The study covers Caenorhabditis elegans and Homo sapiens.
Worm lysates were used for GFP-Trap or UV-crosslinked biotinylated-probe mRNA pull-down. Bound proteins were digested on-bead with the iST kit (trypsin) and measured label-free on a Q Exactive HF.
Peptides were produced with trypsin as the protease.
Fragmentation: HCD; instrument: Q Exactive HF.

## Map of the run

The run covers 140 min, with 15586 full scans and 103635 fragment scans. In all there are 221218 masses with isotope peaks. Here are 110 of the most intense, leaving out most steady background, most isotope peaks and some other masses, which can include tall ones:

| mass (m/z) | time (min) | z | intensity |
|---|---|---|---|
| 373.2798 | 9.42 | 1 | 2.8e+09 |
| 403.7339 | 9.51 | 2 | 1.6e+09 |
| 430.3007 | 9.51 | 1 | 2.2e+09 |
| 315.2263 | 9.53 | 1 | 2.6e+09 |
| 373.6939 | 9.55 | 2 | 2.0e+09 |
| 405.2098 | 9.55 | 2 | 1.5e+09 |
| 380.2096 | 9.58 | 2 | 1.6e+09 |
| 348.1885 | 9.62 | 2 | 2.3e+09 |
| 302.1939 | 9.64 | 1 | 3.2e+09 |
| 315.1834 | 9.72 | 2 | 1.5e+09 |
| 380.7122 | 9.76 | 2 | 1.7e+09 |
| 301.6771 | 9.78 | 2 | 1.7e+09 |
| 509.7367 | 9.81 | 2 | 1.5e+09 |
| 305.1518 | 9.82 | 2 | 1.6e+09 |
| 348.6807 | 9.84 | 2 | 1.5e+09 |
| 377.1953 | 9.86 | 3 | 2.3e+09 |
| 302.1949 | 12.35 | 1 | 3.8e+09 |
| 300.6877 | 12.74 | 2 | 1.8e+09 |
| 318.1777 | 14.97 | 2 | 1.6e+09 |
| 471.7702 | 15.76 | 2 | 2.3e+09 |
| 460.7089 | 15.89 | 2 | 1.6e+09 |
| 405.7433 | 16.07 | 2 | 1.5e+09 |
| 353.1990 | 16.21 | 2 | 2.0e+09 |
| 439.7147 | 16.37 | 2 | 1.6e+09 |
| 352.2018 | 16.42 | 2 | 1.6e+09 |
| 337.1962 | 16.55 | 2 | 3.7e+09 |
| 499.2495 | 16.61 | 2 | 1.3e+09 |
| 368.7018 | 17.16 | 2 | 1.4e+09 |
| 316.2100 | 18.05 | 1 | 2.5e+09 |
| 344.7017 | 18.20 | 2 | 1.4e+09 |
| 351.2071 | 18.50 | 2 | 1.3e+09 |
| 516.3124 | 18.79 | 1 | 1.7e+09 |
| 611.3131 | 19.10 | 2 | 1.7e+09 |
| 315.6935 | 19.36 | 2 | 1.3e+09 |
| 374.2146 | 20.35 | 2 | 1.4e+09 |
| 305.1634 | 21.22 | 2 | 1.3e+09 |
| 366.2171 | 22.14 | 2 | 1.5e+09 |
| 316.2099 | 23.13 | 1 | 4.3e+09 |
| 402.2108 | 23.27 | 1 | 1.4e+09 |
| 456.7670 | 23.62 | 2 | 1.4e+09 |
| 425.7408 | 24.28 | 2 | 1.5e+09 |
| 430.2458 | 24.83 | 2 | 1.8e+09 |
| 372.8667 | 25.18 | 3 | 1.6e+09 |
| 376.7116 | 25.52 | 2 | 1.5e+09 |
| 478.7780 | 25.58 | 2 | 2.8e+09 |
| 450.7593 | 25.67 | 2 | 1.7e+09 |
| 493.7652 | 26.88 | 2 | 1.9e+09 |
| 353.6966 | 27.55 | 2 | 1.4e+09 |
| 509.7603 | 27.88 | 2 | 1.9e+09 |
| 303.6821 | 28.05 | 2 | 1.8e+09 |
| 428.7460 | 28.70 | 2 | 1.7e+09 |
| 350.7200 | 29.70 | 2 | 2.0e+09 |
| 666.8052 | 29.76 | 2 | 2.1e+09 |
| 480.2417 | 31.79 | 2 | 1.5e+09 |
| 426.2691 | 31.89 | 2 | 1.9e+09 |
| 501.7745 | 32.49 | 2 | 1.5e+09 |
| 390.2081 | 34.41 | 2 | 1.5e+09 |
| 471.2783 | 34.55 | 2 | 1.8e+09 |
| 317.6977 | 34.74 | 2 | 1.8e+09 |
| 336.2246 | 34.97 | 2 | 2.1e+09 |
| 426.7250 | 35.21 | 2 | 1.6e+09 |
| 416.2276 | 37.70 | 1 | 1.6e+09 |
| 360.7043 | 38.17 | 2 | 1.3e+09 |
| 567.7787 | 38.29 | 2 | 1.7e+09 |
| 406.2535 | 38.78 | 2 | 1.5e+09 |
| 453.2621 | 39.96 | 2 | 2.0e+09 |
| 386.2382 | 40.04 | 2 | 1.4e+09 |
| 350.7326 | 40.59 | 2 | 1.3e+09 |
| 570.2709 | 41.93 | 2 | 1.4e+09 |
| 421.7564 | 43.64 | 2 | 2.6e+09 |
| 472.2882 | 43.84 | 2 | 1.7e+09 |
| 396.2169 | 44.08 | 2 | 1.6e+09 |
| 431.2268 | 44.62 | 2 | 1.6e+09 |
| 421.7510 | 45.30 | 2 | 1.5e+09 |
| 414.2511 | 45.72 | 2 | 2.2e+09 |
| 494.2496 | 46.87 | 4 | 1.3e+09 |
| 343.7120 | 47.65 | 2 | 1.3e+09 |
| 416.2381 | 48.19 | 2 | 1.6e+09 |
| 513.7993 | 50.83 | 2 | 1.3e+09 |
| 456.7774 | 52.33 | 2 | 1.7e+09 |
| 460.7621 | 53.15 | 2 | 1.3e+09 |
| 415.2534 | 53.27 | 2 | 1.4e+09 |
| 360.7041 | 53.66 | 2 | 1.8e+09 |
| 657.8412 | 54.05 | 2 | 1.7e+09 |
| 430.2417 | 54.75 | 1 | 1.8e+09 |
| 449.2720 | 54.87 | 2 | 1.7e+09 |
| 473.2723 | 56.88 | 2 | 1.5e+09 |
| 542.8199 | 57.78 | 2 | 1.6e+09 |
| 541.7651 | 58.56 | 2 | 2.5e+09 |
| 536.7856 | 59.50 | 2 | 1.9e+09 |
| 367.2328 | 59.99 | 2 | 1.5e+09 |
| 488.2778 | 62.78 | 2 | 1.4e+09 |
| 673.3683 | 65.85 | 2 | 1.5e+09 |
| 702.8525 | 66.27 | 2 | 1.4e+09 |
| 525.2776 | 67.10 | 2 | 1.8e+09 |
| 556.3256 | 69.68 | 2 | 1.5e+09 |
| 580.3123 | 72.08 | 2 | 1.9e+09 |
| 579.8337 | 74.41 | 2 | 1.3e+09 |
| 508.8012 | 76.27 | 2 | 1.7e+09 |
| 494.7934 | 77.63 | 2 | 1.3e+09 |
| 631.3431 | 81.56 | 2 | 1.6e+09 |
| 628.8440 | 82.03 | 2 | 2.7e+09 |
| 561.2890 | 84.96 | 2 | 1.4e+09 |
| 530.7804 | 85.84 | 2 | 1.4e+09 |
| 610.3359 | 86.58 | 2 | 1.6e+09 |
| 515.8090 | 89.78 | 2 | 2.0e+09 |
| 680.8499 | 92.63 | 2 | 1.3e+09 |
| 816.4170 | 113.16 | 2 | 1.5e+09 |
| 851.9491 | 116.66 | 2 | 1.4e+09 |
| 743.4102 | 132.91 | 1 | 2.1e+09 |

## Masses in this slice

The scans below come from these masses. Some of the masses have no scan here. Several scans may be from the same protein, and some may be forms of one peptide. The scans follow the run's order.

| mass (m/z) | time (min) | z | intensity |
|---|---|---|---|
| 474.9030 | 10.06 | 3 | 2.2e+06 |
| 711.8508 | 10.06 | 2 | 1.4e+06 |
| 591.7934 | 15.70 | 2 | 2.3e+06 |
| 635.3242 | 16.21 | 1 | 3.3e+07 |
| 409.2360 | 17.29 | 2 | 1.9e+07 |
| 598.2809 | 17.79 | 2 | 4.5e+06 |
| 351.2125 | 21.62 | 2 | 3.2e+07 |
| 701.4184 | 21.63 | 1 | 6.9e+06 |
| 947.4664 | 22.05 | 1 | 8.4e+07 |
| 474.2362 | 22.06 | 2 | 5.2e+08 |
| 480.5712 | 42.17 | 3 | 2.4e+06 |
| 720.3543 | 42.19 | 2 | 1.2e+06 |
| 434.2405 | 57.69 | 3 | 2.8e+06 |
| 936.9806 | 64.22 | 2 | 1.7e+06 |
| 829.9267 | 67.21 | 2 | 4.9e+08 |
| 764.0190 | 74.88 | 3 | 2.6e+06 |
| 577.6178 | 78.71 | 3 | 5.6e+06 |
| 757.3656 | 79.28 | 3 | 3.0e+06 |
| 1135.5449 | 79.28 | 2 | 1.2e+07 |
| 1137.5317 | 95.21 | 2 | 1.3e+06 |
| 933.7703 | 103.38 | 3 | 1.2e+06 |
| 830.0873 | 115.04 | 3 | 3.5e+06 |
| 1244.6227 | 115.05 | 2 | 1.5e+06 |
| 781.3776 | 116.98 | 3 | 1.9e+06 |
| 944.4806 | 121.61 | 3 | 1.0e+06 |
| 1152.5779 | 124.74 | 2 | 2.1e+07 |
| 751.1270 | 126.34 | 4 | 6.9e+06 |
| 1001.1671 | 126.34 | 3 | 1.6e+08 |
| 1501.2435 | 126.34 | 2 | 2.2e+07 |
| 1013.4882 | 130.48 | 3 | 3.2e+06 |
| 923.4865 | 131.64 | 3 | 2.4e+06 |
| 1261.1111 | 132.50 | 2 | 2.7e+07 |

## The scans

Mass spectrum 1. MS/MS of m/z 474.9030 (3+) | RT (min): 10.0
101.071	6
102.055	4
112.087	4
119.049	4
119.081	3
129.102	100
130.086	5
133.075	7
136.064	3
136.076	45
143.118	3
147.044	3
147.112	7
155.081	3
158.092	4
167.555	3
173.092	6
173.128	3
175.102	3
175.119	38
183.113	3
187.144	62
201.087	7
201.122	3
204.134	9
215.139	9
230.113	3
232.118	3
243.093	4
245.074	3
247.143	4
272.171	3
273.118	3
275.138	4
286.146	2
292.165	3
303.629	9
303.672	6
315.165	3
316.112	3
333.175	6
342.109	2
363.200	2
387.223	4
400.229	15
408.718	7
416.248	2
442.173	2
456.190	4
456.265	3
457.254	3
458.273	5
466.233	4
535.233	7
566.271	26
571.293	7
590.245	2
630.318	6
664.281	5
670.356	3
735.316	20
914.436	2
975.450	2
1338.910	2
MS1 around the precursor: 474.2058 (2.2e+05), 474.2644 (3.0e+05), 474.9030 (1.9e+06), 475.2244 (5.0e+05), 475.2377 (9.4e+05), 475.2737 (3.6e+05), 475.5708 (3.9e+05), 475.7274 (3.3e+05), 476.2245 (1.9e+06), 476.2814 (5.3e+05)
Peptide candidates: {"YKAEDEVQRER": 0.99}
Peak assignments: Imm-Q (101.071); Imm-E (102.055); Imm-R-NH3 (112.087); Imm-Y (136.076); y1-NH3 (158.092); y1 (175.119); b2-NH3 (275.138); y2-H2O (286.146); b2 (292.165); AED internal (316.112); b3 (363.200); y6++ (408.718); y7++ (466.233); y9++ (566.271); y4-NH3 (571.293); b5-NH3 (590.245); y10++ (630.318); y5-NH3 (670.356); y7-NH3 (914.436)

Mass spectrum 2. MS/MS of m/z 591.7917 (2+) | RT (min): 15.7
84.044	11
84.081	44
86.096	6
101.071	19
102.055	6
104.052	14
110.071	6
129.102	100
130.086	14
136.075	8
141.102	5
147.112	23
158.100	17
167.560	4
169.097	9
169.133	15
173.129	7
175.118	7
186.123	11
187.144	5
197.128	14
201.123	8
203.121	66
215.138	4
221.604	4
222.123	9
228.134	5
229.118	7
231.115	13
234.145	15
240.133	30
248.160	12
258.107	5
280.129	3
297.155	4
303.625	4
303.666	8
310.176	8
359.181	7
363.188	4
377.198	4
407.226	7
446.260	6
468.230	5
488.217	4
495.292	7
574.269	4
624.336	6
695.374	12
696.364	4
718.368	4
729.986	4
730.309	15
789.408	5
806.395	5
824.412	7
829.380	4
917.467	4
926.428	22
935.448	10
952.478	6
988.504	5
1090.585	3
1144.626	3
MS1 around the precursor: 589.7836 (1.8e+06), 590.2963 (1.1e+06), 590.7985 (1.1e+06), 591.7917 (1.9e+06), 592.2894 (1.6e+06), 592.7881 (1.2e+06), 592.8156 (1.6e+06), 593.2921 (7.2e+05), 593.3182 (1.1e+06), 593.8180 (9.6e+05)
Peptide candidates: {"MVQEAEK(cam)YK": 0.75, "another sequence or form": 0.25}
Peak assignments: Imm-E-H2O (84.044); Imm-K-NH3 (84.081); Imm-Q (101.071); Imm-E (102.055); Imm-M (104.052); y1-H2O (129.102); y1-NH3 (130.086); Imm-Y (136.075); y1 (147.112); a2 (203.121); b2 (231.115); y4-H2O++ (303.666); y2 (310.176); b3 (359.181); y7-NH3++ (468.230); b4 (488.217); y3 (495.292); y4 (624.336); y5 (695.374); y6-H2O (806.395); y6 (824.412); y7-NH3 (935.448); y7 (952.478)

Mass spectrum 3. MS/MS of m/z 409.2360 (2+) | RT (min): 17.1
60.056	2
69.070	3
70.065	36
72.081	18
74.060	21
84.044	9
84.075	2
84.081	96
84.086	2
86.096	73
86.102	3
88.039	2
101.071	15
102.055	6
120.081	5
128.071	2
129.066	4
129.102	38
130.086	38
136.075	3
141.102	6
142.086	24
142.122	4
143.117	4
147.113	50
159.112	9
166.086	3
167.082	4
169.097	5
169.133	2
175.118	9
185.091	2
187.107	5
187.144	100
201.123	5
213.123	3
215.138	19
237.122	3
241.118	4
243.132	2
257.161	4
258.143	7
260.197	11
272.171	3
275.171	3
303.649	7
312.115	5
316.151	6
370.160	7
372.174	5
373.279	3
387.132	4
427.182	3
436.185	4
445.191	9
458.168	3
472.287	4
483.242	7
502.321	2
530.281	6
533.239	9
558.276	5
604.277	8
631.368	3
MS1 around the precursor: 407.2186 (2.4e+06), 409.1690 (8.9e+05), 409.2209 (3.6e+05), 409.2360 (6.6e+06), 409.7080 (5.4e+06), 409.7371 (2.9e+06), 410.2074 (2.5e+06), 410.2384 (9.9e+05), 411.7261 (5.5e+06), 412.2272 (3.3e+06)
Peptide candidates: {"SIDELLK": 0.30, "SIDEIIK": 0.30, "SLDEIIK": 0.30}
Peak assignments under the best match: Imm-E-H2O (84.044); Imm-K-NH3 (84.081); Imm-L/I (86.096); Imm-D (88.039); Imm-E (102.055); y1-H2O (129.102); y1-NH3 (130.086); y1 (147.113); b2 (201.123); y2 (260.197); b3 (316.151); y3 (373.279); b4-H2O (427.182); b4 (445.191); y4 (502.321); a5 (530.281); b5 (558.276)

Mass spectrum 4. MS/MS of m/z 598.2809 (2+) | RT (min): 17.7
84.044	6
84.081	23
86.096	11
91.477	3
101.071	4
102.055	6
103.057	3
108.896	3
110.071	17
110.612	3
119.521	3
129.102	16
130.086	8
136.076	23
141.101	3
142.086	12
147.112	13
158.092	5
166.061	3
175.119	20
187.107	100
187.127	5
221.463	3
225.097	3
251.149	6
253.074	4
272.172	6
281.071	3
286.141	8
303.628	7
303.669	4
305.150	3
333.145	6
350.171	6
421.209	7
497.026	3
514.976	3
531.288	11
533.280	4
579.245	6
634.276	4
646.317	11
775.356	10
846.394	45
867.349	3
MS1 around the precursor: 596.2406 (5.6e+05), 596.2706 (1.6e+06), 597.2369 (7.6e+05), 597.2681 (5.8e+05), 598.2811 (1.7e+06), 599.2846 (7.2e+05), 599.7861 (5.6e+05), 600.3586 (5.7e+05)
Peptide candidates: {"YK(cm)AEDEVQR": 0.75, "another sequence or form": 0.25}
Peak assignments: Imm-E-H2O (84.044); Imm-Q (101.071); Imm-E (102.055); Imm-Y (136.076); y1-NH3 (158.092); y1 (175.119); b5++ (333.145); b2 (350.171); b3 (421.209); y4 (531.288); y5 (646.317); y6 (775.356); y7 (846.394)

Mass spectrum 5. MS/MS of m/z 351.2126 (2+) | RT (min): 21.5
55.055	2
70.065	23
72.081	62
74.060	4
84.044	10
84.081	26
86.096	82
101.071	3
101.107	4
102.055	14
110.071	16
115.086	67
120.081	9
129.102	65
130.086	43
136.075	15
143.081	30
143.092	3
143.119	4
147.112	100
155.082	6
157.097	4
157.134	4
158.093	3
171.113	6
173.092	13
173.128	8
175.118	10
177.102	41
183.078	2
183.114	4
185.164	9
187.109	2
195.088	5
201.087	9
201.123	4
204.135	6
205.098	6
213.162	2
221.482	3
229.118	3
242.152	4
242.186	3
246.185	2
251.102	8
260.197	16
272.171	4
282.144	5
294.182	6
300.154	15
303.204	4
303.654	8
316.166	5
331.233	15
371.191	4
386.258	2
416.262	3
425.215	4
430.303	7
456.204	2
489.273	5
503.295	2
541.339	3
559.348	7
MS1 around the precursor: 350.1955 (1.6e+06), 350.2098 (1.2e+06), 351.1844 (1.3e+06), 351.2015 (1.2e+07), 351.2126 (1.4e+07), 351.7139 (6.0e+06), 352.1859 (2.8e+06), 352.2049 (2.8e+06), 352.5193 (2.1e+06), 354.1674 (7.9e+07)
Peptide candidates: {"AAEVALK": 0.95}
Peak assignments: Imm-V (72.081); Imm-E-H2O (84.044); Imm-K-NH3 (84.081); Imm-L/I (86.096); Imm-K (101.107); Imm-E (102.055); a2 (115.086); y1-H2O (129.102); y1-NH3 (130.086); b2 (143.081); VA-CO internal (143.119); y1 (147.112); VA internal (171.113); AE-CO internal (173.092); AE-H2O internal (183.078); AE internal (201.087); EV-CO internal (201.123); EV internal (229.118); y2-H2O (242.186); y2 (260.197); AEV-H2O internal (282.144); AEV internal (300.154); y3 (331.233); b4 (371.191); y4 (430.303); y5-H2O (541.339); y5 (559.348)

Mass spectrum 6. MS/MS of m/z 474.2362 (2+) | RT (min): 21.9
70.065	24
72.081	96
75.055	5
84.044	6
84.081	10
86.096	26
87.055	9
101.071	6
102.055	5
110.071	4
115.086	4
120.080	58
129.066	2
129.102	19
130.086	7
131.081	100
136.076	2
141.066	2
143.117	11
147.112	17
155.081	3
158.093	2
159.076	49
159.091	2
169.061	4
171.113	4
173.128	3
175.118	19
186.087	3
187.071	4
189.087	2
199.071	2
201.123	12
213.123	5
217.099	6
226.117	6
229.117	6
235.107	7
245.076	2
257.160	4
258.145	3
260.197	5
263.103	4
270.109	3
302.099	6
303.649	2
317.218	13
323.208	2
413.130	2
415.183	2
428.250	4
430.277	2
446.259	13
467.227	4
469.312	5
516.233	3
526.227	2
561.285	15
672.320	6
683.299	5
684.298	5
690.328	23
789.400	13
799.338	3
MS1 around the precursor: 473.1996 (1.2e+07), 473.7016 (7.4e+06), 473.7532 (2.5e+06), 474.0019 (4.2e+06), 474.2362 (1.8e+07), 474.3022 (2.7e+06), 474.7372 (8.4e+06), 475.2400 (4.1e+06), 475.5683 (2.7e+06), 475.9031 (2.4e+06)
Peptide candidates: {"SAVEDEGLK": 0.99}
Peak assignments: Imm-V (72.081); Imm-E-H2O (84.044); Imm-K-NH3 (84.081); Imm-L/I (86.096); Imm-E (102.055); y1-H2O (129.102); y1-NH3 (130.086); a2 (131.081); b2-H2O (141.066); AV-CO internal (143.117); y1 (147.112); b2 (159.076); EG-H2O internal (169.061); AV internal (171.113); EG internal (187.071); VE-CO internal (201.123); VE internal (229.117); ED internal (245.076); b3 (258.145); y2 (260.197); DEG internal (302.099); y3 (317.218); AVED internal (415.183); y4-H2O (428.250); y4 (446.259); y5 (561.285); y6-H2O (672.320); y6 (690.328); y7 (789.400)

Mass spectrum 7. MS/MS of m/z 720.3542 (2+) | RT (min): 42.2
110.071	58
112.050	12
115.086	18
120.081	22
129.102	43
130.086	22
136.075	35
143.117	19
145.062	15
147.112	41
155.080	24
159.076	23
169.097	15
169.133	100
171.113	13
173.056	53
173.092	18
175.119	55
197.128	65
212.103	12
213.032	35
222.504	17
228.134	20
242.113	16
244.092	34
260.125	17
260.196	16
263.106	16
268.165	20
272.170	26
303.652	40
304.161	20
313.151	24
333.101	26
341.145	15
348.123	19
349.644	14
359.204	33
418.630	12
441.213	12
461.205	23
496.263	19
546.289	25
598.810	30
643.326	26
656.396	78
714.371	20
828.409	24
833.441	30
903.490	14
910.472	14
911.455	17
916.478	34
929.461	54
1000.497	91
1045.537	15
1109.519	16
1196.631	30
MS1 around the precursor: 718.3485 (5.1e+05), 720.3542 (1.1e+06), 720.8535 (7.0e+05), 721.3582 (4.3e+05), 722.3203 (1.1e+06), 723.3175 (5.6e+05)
Peptide candidates: {"DGAPVATNAFHSPR": 0.99}
Peak assignments: Imm-H (110.071); Imm-F (120.081); a2 (145.062); b2 (173.056); y1 (175.119); b3 (244.092); APV internal (268.165); y2 (272.170); a4 (313.151); b4 (341.145); y3 (359.204); y4 (496.263); y11++ (598.810); y5 (643.326); y6 (714.371); y7 (828.409); y8-H2O (911.455); y8 (929.461); y9 (1000.497); y11 (1196.631)

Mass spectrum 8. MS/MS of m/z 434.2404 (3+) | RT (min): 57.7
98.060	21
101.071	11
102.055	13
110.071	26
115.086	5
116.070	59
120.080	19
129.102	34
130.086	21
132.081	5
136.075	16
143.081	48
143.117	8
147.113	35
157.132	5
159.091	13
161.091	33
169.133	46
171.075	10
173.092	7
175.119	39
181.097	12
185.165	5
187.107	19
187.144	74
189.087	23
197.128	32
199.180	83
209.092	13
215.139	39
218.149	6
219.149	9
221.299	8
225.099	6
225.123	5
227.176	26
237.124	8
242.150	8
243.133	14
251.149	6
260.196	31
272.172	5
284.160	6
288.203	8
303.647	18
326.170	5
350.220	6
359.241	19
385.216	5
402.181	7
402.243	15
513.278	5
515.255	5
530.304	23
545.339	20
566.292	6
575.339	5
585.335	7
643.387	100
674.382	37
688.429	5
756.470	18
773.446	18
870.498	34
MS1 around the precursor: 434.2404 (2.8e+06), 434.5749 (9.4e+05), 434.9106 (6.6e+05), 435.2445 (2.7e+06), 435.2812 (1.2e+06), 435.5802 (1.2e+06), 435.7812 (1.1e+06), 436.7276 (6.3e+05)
Peptide candidates: {"STLEPVEK(cm)ALR": 0.75, "another sequence or form": 0.25}
Peak assignments: Imm-E (102.055); a2 (161.091); b2-H2O (171.075); y1 (175.119); b2 (189.087); b3-H2O (284.160); y2 (288.203); y3 (359.241); y4 (545.339); y5 (674.382); y6 (773.446); y7 (870.498)

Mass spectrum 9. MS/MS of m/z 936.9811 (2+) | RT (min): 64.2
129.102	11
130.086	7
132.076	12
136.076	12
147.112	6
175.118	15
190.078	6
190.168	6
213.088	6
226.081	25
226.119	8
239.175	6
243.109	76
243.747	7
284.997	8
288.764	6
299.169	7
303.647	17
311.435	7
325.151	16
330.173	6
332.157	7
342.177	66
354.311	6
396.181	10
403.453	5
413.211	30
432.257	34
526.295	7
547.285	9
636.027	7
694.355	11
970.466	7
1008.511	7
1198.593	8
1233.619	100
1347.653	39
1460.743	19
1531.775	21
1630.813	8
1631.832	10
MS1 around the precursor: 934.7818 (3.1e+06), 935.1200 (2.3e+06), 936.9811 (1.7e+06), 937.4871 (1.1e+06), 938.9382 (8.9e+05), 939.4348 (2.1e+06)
Peptide candidates: {"NQVALNPQNTVFDAK(cm)R": 0.75, "another sequence or form": 0.25}
Peak assignments: y1 (175.118); b2-NH3 (226.081); PQ internal (226.119); b2 (243.109); QVA internal (299.169); b3-NH3 (325.151); b3 (342.177); b4-NH3 (396.181); b4 (413.211); y3 (432.257); b5 (526.295); y4 (547.285); y5 (694.355); y8 (1008.511); y10 (1233.619); y11 (1347.653); y12 (1460.743); y13 (1531.775)

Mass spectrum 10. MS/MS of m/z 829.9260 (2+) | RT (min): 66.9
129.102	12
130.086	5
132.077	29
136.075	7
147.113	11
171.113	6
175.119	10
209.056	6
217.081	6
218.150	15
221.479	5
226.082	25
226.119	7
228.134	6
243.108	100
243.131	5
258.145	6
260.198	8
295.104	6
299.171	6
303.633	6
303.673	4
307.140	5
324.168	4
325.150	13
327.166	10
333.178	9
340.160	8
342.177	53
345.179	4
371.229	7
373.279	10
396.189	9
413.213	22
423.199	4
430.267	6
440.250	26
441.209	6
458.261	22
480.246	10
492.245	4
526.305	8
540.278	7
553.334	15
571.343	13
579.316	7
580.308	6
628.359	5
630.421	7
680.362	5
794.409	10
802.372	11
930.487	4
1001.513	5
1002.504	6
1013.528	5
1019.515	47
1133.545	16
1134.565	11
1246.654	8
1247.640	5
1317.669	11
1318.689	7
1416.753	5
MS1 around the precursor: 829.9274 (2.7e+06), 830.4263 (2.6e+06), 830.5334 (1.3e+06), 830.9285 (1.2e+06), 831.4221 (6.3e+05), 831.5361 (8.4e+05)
Peptide candidates: {"NQVALNPQNTVFDAK": 0.99}
Peak assignments: y1-H2O (129.102); y1-NH3 (130.086); y1 (147.113); VA internal (171.113); y2 (218.150); b2-NH3 (226.082); PQ internal (226.119); QV internal (228.134); b2 (243.108); QVA internal (299.171); b3-H2O (324.168); b3-NH3 (325.150); y3 (333.178); NPQ internal (340.160); b3 (342.177); b4-NH3 (396.189); b4 (413.213); PQNT internal (441.209); y4 (480.246); b5 (526.305); PQNTV internal (540.278); y5 (579.316); y6 (680.362); y7 (794.409); y9-H2O (1001.513); y9-NH3 (1002.504); y9 (1019.515); y10 (1133.545); y11 (1246.654); y12 (1317.669); y13 (1416.753)

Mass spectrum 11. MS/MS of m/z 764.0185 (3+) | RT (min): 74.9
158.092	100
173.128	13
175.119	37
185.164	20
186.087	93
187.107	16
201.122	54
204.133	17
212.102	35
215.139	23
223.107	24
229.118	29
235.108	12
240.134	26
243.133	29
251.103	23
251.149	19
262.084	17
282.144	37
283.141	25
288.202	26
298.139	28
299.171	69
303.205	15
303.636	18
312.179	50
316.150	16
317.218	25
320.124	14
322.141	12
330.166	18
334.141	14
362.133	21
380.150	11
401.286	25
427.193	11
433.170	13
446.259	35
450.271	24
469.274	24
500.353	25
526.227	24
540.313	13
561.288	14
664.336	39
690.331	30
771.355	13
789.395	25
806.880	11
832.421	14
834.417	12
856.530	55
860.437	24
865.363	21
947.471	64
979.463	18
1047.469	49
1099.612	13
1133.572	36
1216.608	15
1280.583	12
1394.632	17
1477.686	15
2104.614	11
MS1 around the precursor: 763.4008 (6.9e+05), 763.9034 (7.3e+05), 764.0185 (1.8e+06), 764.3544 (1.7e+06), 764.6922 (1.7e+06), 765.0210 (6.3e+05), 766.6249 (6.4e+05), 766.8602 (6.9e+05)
Relative to scan 6, this peptide measures about 1342.58 Da heavier. Shared peaks include scan 6's y3, y4, y5, y6 and y7.
Peptide candidates: {"NALESYAFNM(ox)K(cm)SAVEDEGLK": 0.75, "another sequence or form": 0.25}
Peak assignments: a2 (158.092); b2 (186.087); b3-NH3 (282.144); b3 (299.171); y3 (317.218); SYA internal (322.141); LES internal (330.166); y4 (446.259); y5 (561.288); y6 (690.331); y13++ (771.355); y7 (789.395); y14++ (806.880); y8 (860.437); y9 (947.471); y10 (1133.572); y11-CH4SO (1216.608); y11 (1280.583); y12 (1394.632)

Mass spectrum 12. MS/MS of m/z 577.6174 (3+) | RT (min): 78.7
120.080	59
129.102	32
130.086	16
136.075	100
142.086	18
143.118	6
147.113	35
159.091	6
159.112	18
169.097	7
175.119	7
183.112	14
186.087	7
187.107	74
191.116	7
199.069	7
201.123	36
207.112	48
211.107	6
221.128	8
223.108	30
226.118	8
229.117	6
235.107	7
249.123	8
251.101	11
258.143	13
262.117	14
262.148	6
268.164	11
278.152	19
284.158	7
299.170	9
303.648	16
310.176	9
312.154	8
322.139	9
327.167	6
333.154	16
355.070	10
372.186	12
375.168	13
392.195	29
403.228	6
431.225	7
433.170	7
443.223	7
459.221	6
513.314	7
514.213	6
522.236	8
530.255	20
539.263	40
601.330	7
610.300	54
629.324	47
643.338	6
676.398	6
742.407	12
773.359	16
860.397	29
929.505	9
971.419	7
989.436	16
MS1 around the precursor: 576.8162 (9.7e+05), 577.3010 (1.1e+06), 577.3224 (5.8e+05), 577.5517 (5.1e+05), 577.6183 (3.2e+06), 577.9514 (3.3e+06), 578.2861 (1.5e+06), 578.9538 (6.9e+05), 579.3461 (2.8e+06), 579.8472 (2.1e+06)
Peptide candidates: {"VSAK(cm)NALESYAFNMK": 0.70, "another sequence or form": 0.30}
Peak assignments: Imm-F (120.080); y1-H2O (129.102); y1-NH3 (130.086); Imm-Y (136.075); y1 (147.113); a2 (159.112); b2-H2O (169.097); NA internal (186.087); b2 (187.107); YA-CO internal (207.112); SY-CO internal (223.108); YA internal (235.107); SY internal (251.101); b3 (258.143); FN internal (262.117); y2 (278.152); NAL internal (299.170); SYA internal (322.139); AFN internal (333.154); AK(cm)N internal (372.186); y3-NH3 (375.168); y3 (392.195); AK(cm)NA internal (443.223); SAK(cm)N internal (459.221); y4-NH3 (522.236); y4 (539.263); a6 (601.330); y5 (610.300); b6 (629.324); b7 (742.407); y6 (773.359); y7 (860.397); y8-H2O (971.419); y8 (989.436)

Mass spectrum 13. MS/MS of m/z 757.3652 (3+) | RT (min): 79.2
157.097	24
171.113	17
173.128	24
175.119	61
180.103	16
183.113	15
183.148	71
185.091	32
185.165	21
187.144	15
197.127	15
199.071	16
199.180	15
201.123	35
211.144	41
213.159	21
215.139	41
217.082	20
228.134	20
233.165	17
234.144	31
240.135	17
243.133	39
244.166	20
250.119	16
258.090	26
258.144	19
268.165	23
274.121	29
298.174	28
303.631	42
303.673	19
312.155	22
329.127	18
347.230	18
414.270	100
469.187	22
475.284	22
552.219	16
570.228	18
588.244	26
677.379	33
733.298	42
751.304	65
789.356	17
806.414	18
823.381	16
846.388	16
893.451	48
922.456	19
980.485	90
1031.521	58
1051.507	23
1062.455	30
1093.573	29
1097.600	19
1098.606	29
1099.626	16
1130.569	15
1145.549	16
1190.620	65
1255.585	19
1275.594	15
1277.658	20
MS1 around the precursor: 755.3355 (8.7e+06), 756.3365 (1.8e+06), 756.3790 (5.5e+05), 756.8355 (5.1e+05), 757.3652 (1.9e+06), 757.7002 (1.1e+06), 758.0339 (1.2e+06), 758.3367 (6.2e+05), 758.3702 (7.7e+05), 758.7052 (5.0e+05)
Peptide candidates: {"PC(cam)AGTTYLESPLSSETTQLSK": 0.99}
Peak assignments: y2 (234.144); b2 (258.090); SPL internal (298.174); b3 (329.127); y3 (347.230); b5-H2O (469.187); y4 (475.284); b6-H2O (570.228); b6 (588.244); y6 (677.379); b7-H2O (733.298); b7 (751.304); y7 (806.414); b8-H2O (846.388); y8 (893.451); y9 (980.485); b10-H2O (1062.455); y10 (1093.573); y11 (1190.620); y12 (1277.658)

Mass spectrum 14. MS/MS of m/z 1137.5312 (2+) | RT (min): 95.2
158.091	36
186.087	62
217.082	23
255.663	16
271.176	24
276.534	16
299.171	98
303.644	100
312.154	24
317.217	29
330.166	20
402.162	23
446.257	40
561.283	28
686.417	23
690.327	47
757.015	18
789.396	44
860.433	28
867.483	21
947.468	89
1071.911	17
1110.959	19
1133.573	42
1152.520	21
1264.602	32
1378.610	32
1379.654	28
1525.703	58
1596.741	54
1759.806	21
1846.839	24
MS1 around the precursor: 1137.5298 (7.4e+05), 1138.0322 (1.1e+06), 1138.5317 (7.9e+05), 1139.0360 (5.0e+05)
Against scan 6, this peptide measures about 1326.59 Da heavier. Recurring here: that scan's y3, y4, y5, y6 and y7.
Peptide candidates: {"NALESYAFNMK(cm)SAVEDEGLK": 0.75, "another sequence or form": 0.25}
Peak assignments: a2 (158.091); b2 (186.087); ES internal (217.082); a3 (271.176); b3 (299.171); LES-H2O internal (312.154); y3 (317.217); LES internal (330.166); y4 (446.257); y5 (561.283); y6 (690.327); y7 (789.396); y8 (860.433); y9 (947.468); y10 (1133.573); y11 (1264.602); y13 (1525.703); y14 (1596.741); y15 (1759.806); y16 (1846.839)

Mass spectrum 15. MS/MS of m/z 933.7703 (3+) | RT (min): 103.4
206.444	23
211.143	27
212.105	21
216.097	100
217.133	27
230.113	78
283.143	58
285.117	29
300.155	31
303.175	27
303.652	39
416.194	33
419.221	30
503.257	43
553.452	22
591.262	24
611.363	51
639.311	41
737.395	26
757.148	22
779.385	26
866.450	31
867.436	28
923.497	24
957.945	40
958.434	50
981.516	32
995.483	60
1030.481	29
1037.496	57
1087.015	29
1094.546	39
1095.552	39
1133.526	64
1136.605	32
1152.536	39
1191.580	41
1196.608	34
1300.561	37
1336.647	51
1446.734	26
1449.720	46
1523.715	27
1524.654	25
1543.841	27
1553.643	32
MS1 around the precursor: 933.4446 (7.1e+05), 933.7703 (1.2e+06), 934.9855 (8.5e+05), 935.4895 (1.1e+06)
Peptide candidates: {"SQSN(deam)PILGSPFFSHFDGQDSYAAAVR": 0.55, "SQSNPILGSPFFSHFDGQDSYAAAVR with an M+1 precursor": 0.25, "another sequence or form": 0.20}
Peak assignments under the best match: b2 (216.097); b3-H2O (285.117); y7 (737.395); b9-H2O (867.436); y17++ (957.945); y10 (1037.496); y11 (1152.536); y22++ (1191.580); y14 (1523.715)

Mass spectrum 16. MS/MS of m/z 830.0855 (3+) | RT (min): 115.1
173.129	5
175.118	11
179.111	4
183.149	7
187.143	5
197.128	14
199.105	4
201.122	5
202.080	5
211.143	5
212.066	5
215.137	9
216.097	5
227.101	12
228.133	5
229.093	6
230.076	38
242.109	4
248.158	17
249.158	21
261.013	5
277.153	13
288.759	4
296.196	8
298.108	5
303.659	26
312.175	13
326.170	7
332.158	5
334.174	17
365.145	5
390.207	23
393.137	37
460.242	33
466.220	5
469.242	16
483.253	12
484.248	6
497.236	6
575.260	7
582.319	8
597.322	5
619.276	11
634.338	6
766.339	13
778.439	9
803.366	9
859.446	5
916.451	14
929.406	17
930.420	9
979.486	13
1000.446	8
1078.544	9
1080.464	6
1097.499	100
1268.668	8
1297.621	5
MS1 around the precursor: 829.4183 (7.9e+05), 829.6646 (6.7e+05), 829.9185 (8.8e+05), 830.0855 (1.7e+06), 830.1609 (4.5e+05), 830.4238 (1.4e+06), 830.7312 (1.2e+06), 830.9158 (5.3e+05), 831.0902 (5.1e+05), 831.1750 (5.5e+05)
Peptide candidates: {"YLGYPVTNAVITVPAYFNDSQR": 0.99}
Peak assignments: y1 (175.118); a2 (249.158); b2 (277.153); PAY internal (332.158); b3 (334.174); y3 (390.207); a4 (469.242); PVTNA internal (483.253); b4 (497.236); PVTNAV internal (582.319); y5 (619.276); y6 (766.339); y7 (929.406); b9 (979.486); y8 (1000.446); b10 (1078.544); y9-NH3 (1080.464); y9 (1097.499); y11 (1297.621)

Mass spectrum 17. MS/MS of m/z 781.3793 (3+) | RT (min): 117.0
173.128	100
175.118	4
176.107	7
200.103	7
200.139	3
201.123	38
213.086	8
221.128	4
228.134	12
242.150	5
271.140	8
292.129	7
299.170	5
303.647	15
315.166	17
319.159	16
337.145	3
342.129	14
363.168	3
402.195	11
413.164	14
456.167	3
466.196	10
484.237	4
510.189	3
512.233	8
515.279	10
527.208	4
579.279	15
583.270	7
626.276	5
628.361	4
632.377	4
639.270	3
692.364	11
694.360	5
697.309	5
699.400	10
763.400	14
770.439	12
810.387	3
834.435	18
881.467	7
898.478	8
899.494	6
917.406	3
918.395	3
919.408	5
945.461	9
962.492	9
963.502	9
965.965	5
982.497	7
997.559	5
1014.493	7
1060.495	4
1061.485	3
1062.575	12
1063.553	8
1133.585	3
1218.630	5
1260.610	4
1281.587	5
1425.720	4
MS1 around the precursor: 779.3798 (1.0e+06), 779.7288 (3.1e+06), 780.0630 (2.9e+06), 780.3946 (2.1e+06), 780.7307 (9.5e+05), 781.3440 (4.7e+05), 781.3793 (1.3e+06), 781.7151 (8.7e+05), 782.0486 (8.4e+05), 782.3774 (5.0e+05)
Peptide candidates: {"SINPDEAVAYGAAVQAAILM(ox)GDK plus a sodium ion in place of a proton (+21.982 Da), site not determined": 0.90}
Peak assignments: a2 (173.128); QA internal (200.103); IN-CO internal (200.139); b2 (201.123); IN internal (228.134); AVA internal (242.150); QAA internal (271.140); AYG internal (292.129); AVQ internal (299.170); b3 (315.166); y3 (319.159); AYGA internal (363.168); y4-CH4SO (402.195); y4 (466.196); y5-CH4SO (515.279); y5 (579.279); y6-CH4SO (628.361); y6 (692.364); y7-CH4SO (699.400); y7 (763.400); y8-CH4SO (770.439); y8 (834.435); b9 (919.408); y9-NH3 (945.461); y9 (962.492); y9 isotope (963.502); y19++ (965.965); y10-CH4SO (997.559); y20++ (1014.493); b13 (1281.587)

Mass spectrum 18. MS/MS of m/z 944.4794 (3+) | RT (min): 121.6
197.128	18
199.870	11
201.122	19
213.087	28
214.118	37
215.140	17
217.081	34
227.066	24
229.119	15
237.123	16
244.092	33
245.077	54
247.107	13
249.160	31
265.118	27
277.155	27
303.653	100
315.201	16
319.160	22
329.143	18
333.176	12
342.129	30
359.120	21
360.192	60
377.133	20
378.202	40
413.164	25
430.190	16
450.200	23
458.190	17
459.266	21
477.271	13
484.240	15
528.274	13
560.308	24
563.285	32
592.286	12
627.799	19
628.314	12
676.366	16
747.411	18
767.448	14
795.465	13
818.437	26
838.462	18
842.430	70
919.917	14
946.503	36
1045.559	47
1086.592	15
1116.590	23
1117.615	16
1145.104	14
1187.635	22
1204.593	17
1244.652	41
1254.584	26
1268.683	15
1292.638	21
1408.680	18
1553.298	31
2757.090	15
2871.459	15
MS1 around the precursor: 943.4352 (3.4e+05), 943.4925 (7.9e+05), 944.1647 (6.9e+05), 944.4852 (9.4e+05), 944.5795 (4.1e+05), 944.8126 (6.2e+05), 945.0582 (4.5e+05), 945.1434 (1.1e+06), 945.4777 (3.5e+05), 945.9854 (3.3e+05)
Peptide candidates: {"DLNK(cam)SINPDEAVAYGAAVQAAILMGDK": 0.70, "another sequence or form": 0.30}
Peak assignments: a2 (201.122); b2 (229.119); y3 (319.160); PDE internal (342.129); PDEA internal (413.164); y4 (450.200); b4 (528.274); y5 (563.285); b10++ (592.286); b11++ (627.799); y6 (676.366); y7 (747.411); y8 (818.437); b7 (842.430); y9 (946.503); y10 (1045.559); y11 (1116.590); y12 (1187.635); y13 (1244.652); b11 (1254.584)

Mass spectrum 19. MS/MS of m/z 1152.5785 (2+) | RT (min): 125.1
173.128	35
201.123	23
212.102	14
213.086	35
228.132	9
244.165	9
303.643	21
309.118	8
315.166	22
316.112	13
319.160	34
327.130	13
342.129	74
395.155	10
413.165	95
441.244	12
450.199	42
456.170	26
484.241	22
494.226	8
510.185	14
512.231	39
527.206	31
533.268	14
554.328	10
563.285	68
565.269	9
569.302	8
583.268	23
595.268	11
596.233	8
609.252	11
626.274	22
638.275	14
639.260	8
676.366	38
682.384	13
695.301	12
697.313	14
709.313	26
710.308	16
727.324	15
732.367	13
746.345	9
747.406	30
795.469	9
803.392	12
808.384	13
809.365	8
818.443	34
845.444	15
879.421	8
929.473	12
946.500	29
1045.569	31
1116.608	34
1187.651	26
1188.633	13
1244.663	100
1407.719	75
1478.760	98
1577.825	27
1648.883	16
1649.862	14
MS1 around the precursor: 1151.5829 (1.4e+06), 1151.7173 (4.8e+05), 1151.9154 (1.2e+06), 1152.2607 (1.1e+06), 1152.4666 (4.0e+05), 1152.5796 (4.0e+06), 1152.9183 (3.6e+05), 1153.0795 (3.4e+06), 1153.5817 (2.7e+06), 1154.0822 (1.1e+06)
Compared with scan 17, the neutral mass is about 37.97 Da lighter. Shared peaks include scan 17's b2, b3 and y3.
Peptide candidates: {"SINPDEAVAYGAAVQAAILMGDK": 0.99}
Peak assignments: a2 (173.128); b2 (201.123); NP internal (212.102); PD internal (213.086); IN internal (228.132); b3 (315.166); DEA internal (316.112); y3 (319.160); NPD internal (327.130); PDE internal (342.129); PDEA internal (413.165); y4 (450.199); NPDE internal (456.170); PDEAV internal (512.231); y5 (563.285); PDEAVA internal (583.268); b6-H2O (638.275); b6-NH3 (639.260); y6 (676.366); b7-H2O (709.313); b7 (727.324); y7 (747.406); b8-H2O (808.384); b8-NH3 (809.365); y8 (818.443); b9-H2O (879.421); y9-NH3 (929.473); y9 (946.500); y10 (1045.569); y11 (1116.608); y12 (1187.651); y13 (1244.663); y14 (1407.719); y15 (1478.760); y16 (1577.825); y17 (1648.883)

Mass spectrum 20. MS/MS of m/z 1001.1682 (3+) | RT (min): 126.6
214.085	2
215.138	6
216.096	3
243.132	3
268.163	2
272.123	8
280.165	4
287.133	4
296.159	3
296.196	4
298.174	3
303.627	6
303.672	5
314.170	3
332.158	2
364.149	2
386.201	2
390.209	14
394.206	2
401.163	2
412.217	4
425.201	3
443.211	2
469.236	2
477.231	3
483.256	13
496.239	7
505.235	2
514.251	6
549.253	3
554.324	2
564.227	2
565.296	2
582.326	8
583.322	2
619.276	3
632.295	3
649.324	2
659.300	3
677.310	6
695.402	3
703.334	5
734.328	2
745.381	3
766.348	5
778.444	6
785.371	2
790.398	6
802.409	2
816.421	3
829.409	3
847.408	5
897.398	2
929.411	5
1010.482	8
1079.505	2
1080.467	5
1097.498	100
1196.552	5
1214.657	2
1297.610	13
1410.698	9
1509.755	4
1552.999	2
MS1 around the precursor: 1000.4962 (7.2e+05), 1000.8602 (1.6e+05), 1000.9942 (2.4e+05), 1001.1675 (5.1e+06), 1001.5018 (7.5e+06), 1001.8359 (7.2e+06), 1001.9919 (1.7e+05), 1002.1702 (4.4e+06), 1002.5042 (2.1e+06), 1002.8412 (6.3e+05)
Against scan 16, the neutral mass is about 513.25 Da heavier. Recurring here: scan 16's y3, y5, y6, y7, y9 and y11. Shifted by that mass: scan 16's b2 to 790.398 (b7 here), b3 to 847.408 (b8 here), b4 to 1010.482 (b9 here).
Peptide candidates: {"EIAEAYLGYPVTNAVITVPAYFNDSQR": 0.99}
Peak assignments: a2 (215.138); TN internal (216.096); b2 (243.132); VPA internal (268.163); AEA internal (272.123); PVT-H2O internal (280.165); TNA internal (287.133); b3-H2O (296.159); PVT internal (298.174); b3 (314.170); PAY internal (332.158); EAY internal (364.149); VTNA internal (386.201); y3 (390.209); PVTN internal (412.217); b4-H2O (425.201); b4 (443.211); EAYL internal (477.231); PVTNA internal (483.256); b5-H2O (496.239); y4 (505.235); b5 (514.251); y9++ (549.253); PVTNAV internal (582.326); y5 (619.276); b6-H2O (659.300); b6 (677.310); y6 (766.348); b7 (790.398); b8-H2O (829.409); b8 (847.408); y7 (929.411); b9 (1010.482); y9-NH3 (1080.467); y9 (1097.498); y10 (1196.552); y11 (1297.610); y12 (1410.698); y13 (1509.755)

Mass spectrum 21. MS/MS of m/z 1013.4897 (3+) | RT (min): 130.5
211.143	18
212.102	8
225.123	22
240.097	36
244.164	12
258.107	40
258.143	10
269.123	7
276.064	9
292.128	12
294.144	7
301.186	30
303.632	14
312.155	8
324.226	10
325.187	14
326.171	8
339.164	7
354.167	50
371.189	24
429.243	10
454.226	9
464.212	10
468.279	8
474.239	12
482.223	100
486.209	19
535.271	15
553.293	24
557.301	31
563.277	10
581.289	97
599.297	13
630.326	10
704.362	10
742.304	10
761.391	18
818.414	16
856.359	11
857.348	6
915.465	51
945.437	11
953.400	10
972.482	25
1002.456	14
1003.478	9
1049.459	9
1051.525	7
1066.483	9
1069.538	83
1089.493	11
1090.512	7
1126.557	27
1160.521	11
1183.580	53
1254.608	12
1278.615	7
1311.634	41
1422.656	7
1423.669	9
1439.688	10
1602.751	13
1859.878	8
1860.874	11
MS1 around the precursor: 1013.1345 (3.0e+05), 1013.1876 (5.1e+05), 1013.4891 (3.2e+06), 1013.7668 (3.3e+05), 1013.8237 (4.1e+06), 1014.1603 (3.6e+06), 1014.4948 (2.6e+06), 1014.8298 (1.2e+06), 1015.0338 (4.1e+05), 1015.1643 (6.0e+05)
Peptide candidates: {"ELEQVC(cam)N(-nh3)PIISGLYQGAGGPGPGGFGAQGPK": 0.70, "another sequence or form": 0.30}
Peak assignments: PI internal (211.143); GGP internal (212.102); b2-H2O (225.123); EQ-H2O internal (240.097); y2 (244.164); EQ internal (258.107); ISG internal (258.143); GGPG internal (269.123); YQ internal (292.128); y3 (301.186); PII internal (324.226); b3-H2O (354.167); LEQ internal (371.189); y4 (429.243); PIISG internal (468.279); b4-H2O (482.223); y12++ (535.271); y6 (557.301); b5-H2O (581.289); b5 (599.297); y7 (704.362); b6-NH3 (742.304); y8 (761.391); y9 (818.414); y10 (915.465); b8 (953.400); y11 (972.482); b9-NH3 (1049.459); b9 (1066.483); y12 (1069.538); y13 (1126.557); y14 (1183.580); y15 (1254.608); y16 (1311.634); y17-NH3 (1422.656); y17-NH3 isotope (1423.669); y17 (1439.688); y18 (1602.751); y21 (1859.878); y21 isotope (1860.874)

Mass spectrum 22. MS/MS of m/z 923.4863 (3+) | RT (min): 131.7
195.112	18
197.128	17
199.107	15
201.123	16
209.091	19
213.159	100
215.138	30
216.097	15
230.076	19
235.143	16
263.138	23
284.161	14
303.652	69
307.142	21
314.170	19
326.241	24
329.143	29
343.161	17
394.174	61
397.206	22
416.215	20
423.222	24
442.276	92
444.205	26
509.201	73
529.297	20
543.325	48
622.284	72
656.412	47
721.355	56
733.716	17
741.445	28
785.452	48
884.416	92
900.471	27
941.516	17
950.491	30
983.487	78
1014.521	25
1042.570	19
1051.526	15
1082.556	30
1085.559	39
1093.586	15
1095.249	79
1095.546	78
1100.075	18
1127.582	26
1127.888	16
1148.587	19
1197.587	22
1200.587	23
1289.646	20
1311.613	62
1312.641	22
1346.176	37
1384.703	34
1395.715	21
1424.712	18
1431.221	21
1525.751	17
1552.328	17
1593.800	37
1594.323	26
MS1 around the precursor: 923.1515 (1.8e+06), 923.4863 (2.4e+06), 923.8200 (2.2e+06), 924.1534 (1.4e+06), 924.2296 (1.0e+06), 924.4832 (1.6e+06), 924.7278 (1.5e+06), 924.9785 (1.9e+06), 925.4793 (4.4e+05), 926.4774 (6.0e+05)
Peptide candidates: {"VILSTNIAETSITINDVVYVIDSC(cam)K with an M+1 precursor": 0.90}
Peak assignments: b2 (213.159); y2 (307.142); IAE internal (314.170); b3 (326.241); NDV internal (329.143); IND internal (343.161); y3 (394.174); LSTN internal (416.215); TIND internal (444.205); y4 (509.201); y5 (622.284); y6 (721.355); b7 (741.445); y7 (884.416); b9 (941.516); y8 (983.487); b10 (1042.570); y9 (1082.556); y20++ (1127.582); y10 (1197.587); y11 (1311.613); y12 (1424.712); y13 (1525.751)

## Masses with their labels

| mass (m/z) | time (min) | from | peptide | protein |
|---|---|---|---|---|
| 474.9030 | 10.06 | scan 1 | YKAEDEVQRER | HSPA1A |
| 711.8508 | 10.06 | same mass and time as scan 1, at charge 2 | YKAEDEVQRER | HSPA1A |
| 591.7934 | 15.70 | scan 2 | MVQEAEK(cam)YK (uncertain) | HSPA1A (or a close relative), if the peptide is right |
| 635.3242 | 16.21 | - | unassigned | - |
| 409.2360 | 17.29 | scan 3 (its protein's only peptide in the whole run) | SIDELLK (I or L uncertain) | cacn-1 (rests on one peptide) |
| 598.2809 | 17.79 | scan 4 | YK(cm)AEDEVQR (uncertain) | HSPA1A (or a close relative), if the peptide is right |
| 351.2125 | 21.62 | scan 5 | AAEVALK | TARBP2 |
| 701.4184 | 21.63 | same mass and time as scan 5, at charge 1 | AAEVALK | TARBP2 |
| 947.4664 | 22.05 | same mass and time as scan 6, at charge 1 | SAVEDEGLK | HSPA1A |
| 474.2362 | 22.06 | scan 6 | SAVEDEGLK | HSPA1A |
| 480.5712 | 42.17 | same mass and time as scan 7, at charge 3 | DGAPVATNAFHSPR | PIGS |
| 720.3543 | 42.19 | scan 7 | DGAPVATNAFHSPR | PIGS |
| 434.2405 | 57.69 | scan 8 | STLEPVEK(cm)ALR (uncertain) | HSPA1A (or a close relative), if the peptide is right |
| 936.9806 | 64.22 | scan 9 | NQVALNPQNTVFDAK(cm)R (uncertain) | HSPA1A, if the peptide is right |
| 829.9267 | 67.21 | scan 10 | NQVALNPQNTVFDAK | HSPA1A |
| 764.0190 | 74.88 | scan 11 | NALESYAFNM(ox)K(cm)SAVEDEGLK (uncertain) | HSPA1A, if the peptide is right |
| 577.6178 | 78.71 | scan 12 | VSAK(cm)NALESYAFNMK (uncertain) | HSPA1A, if the peptide is right |
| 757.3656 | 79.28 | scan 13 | PC(cam)AGTTYLESPLSSETTQLSK | MRPS17 |
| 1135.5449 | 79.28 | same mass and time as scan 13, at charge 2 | PC(cam)AGTTYLESPLSSETTQLSK | MRPS17 |
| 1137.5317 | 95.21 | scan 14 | NALESYAFNMK(cm)SAVEDEGLK (uncertain) | HSPA1A, if the peptide is right |
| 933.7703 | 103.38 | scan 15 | SQSN(deam)PILGSPFFSHFDGQDSYAAAVR (uncertain) | MAP3K20, if the peptide is right |
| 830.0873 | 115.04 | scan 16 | YLGYPVTNAVITVPAYFNDSQR | HSPA1A |
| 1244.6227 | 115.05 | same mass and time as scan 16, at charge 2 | YLGYPVTNAVITVPAYFNDSQR | HSPA1A |
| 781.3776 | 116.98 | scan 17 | SINPDEAVAYGAAVQAAILM(ox)GDK plus a sodium ion in place of a proton (+21.982 Da), site not determined | HSPA1A (or a close relative) |
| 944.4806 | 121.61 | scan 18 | DLNK(cam)SINPDEAVAYGAAVQAAILMGDK (uncertain) | HSPA1A (or a close relative), if the peptide is right |
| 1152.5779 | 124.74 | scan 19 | SINPDEAVAYGAAVQAAILMGDK | HSPA1A (or a close relative) |
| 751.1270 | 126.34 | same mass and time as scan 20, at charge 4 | EIAEAYLGYPVTNAVITVPAYFNDSQR | HSPA1A |
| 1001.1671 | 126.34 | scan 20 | EIAEAYLGYPVTNAVITVPAYFNDSQR | HSPA1A |
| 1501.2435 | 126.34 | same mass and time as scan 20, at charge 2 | EIAEAYLGYPVTNAVITVPAYFNDSQR | HSPA1A |
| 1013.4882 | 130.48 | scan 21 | ELEQVC(cam)N(-nh3)PIISGLYQGAGGPGPGGFGAQGPK (uncertain) | HSPA1A, if the peptide is right |
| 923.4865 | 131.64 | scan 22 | VILSTNIAETSITINDVVYVIDSC(cam)K with an M+1 precursor | - |
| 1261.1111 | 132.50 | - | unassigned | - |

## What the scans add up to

- Scans 1, 6, 10, 16, 17, 19 and 20: 6 peptides of Heat shock 70 kDa protein 1A (HSPA1A, P0DMV8, Homo sapiens). These scans cover residues 57-71, 129-155, 362-384, 525-535 and 551-559 of its 641 residues. 1 of the peptides could also come from a close relative. Scans 2, 4, 8, 9, 11, 12, 14, 18 and 21 may belong here too.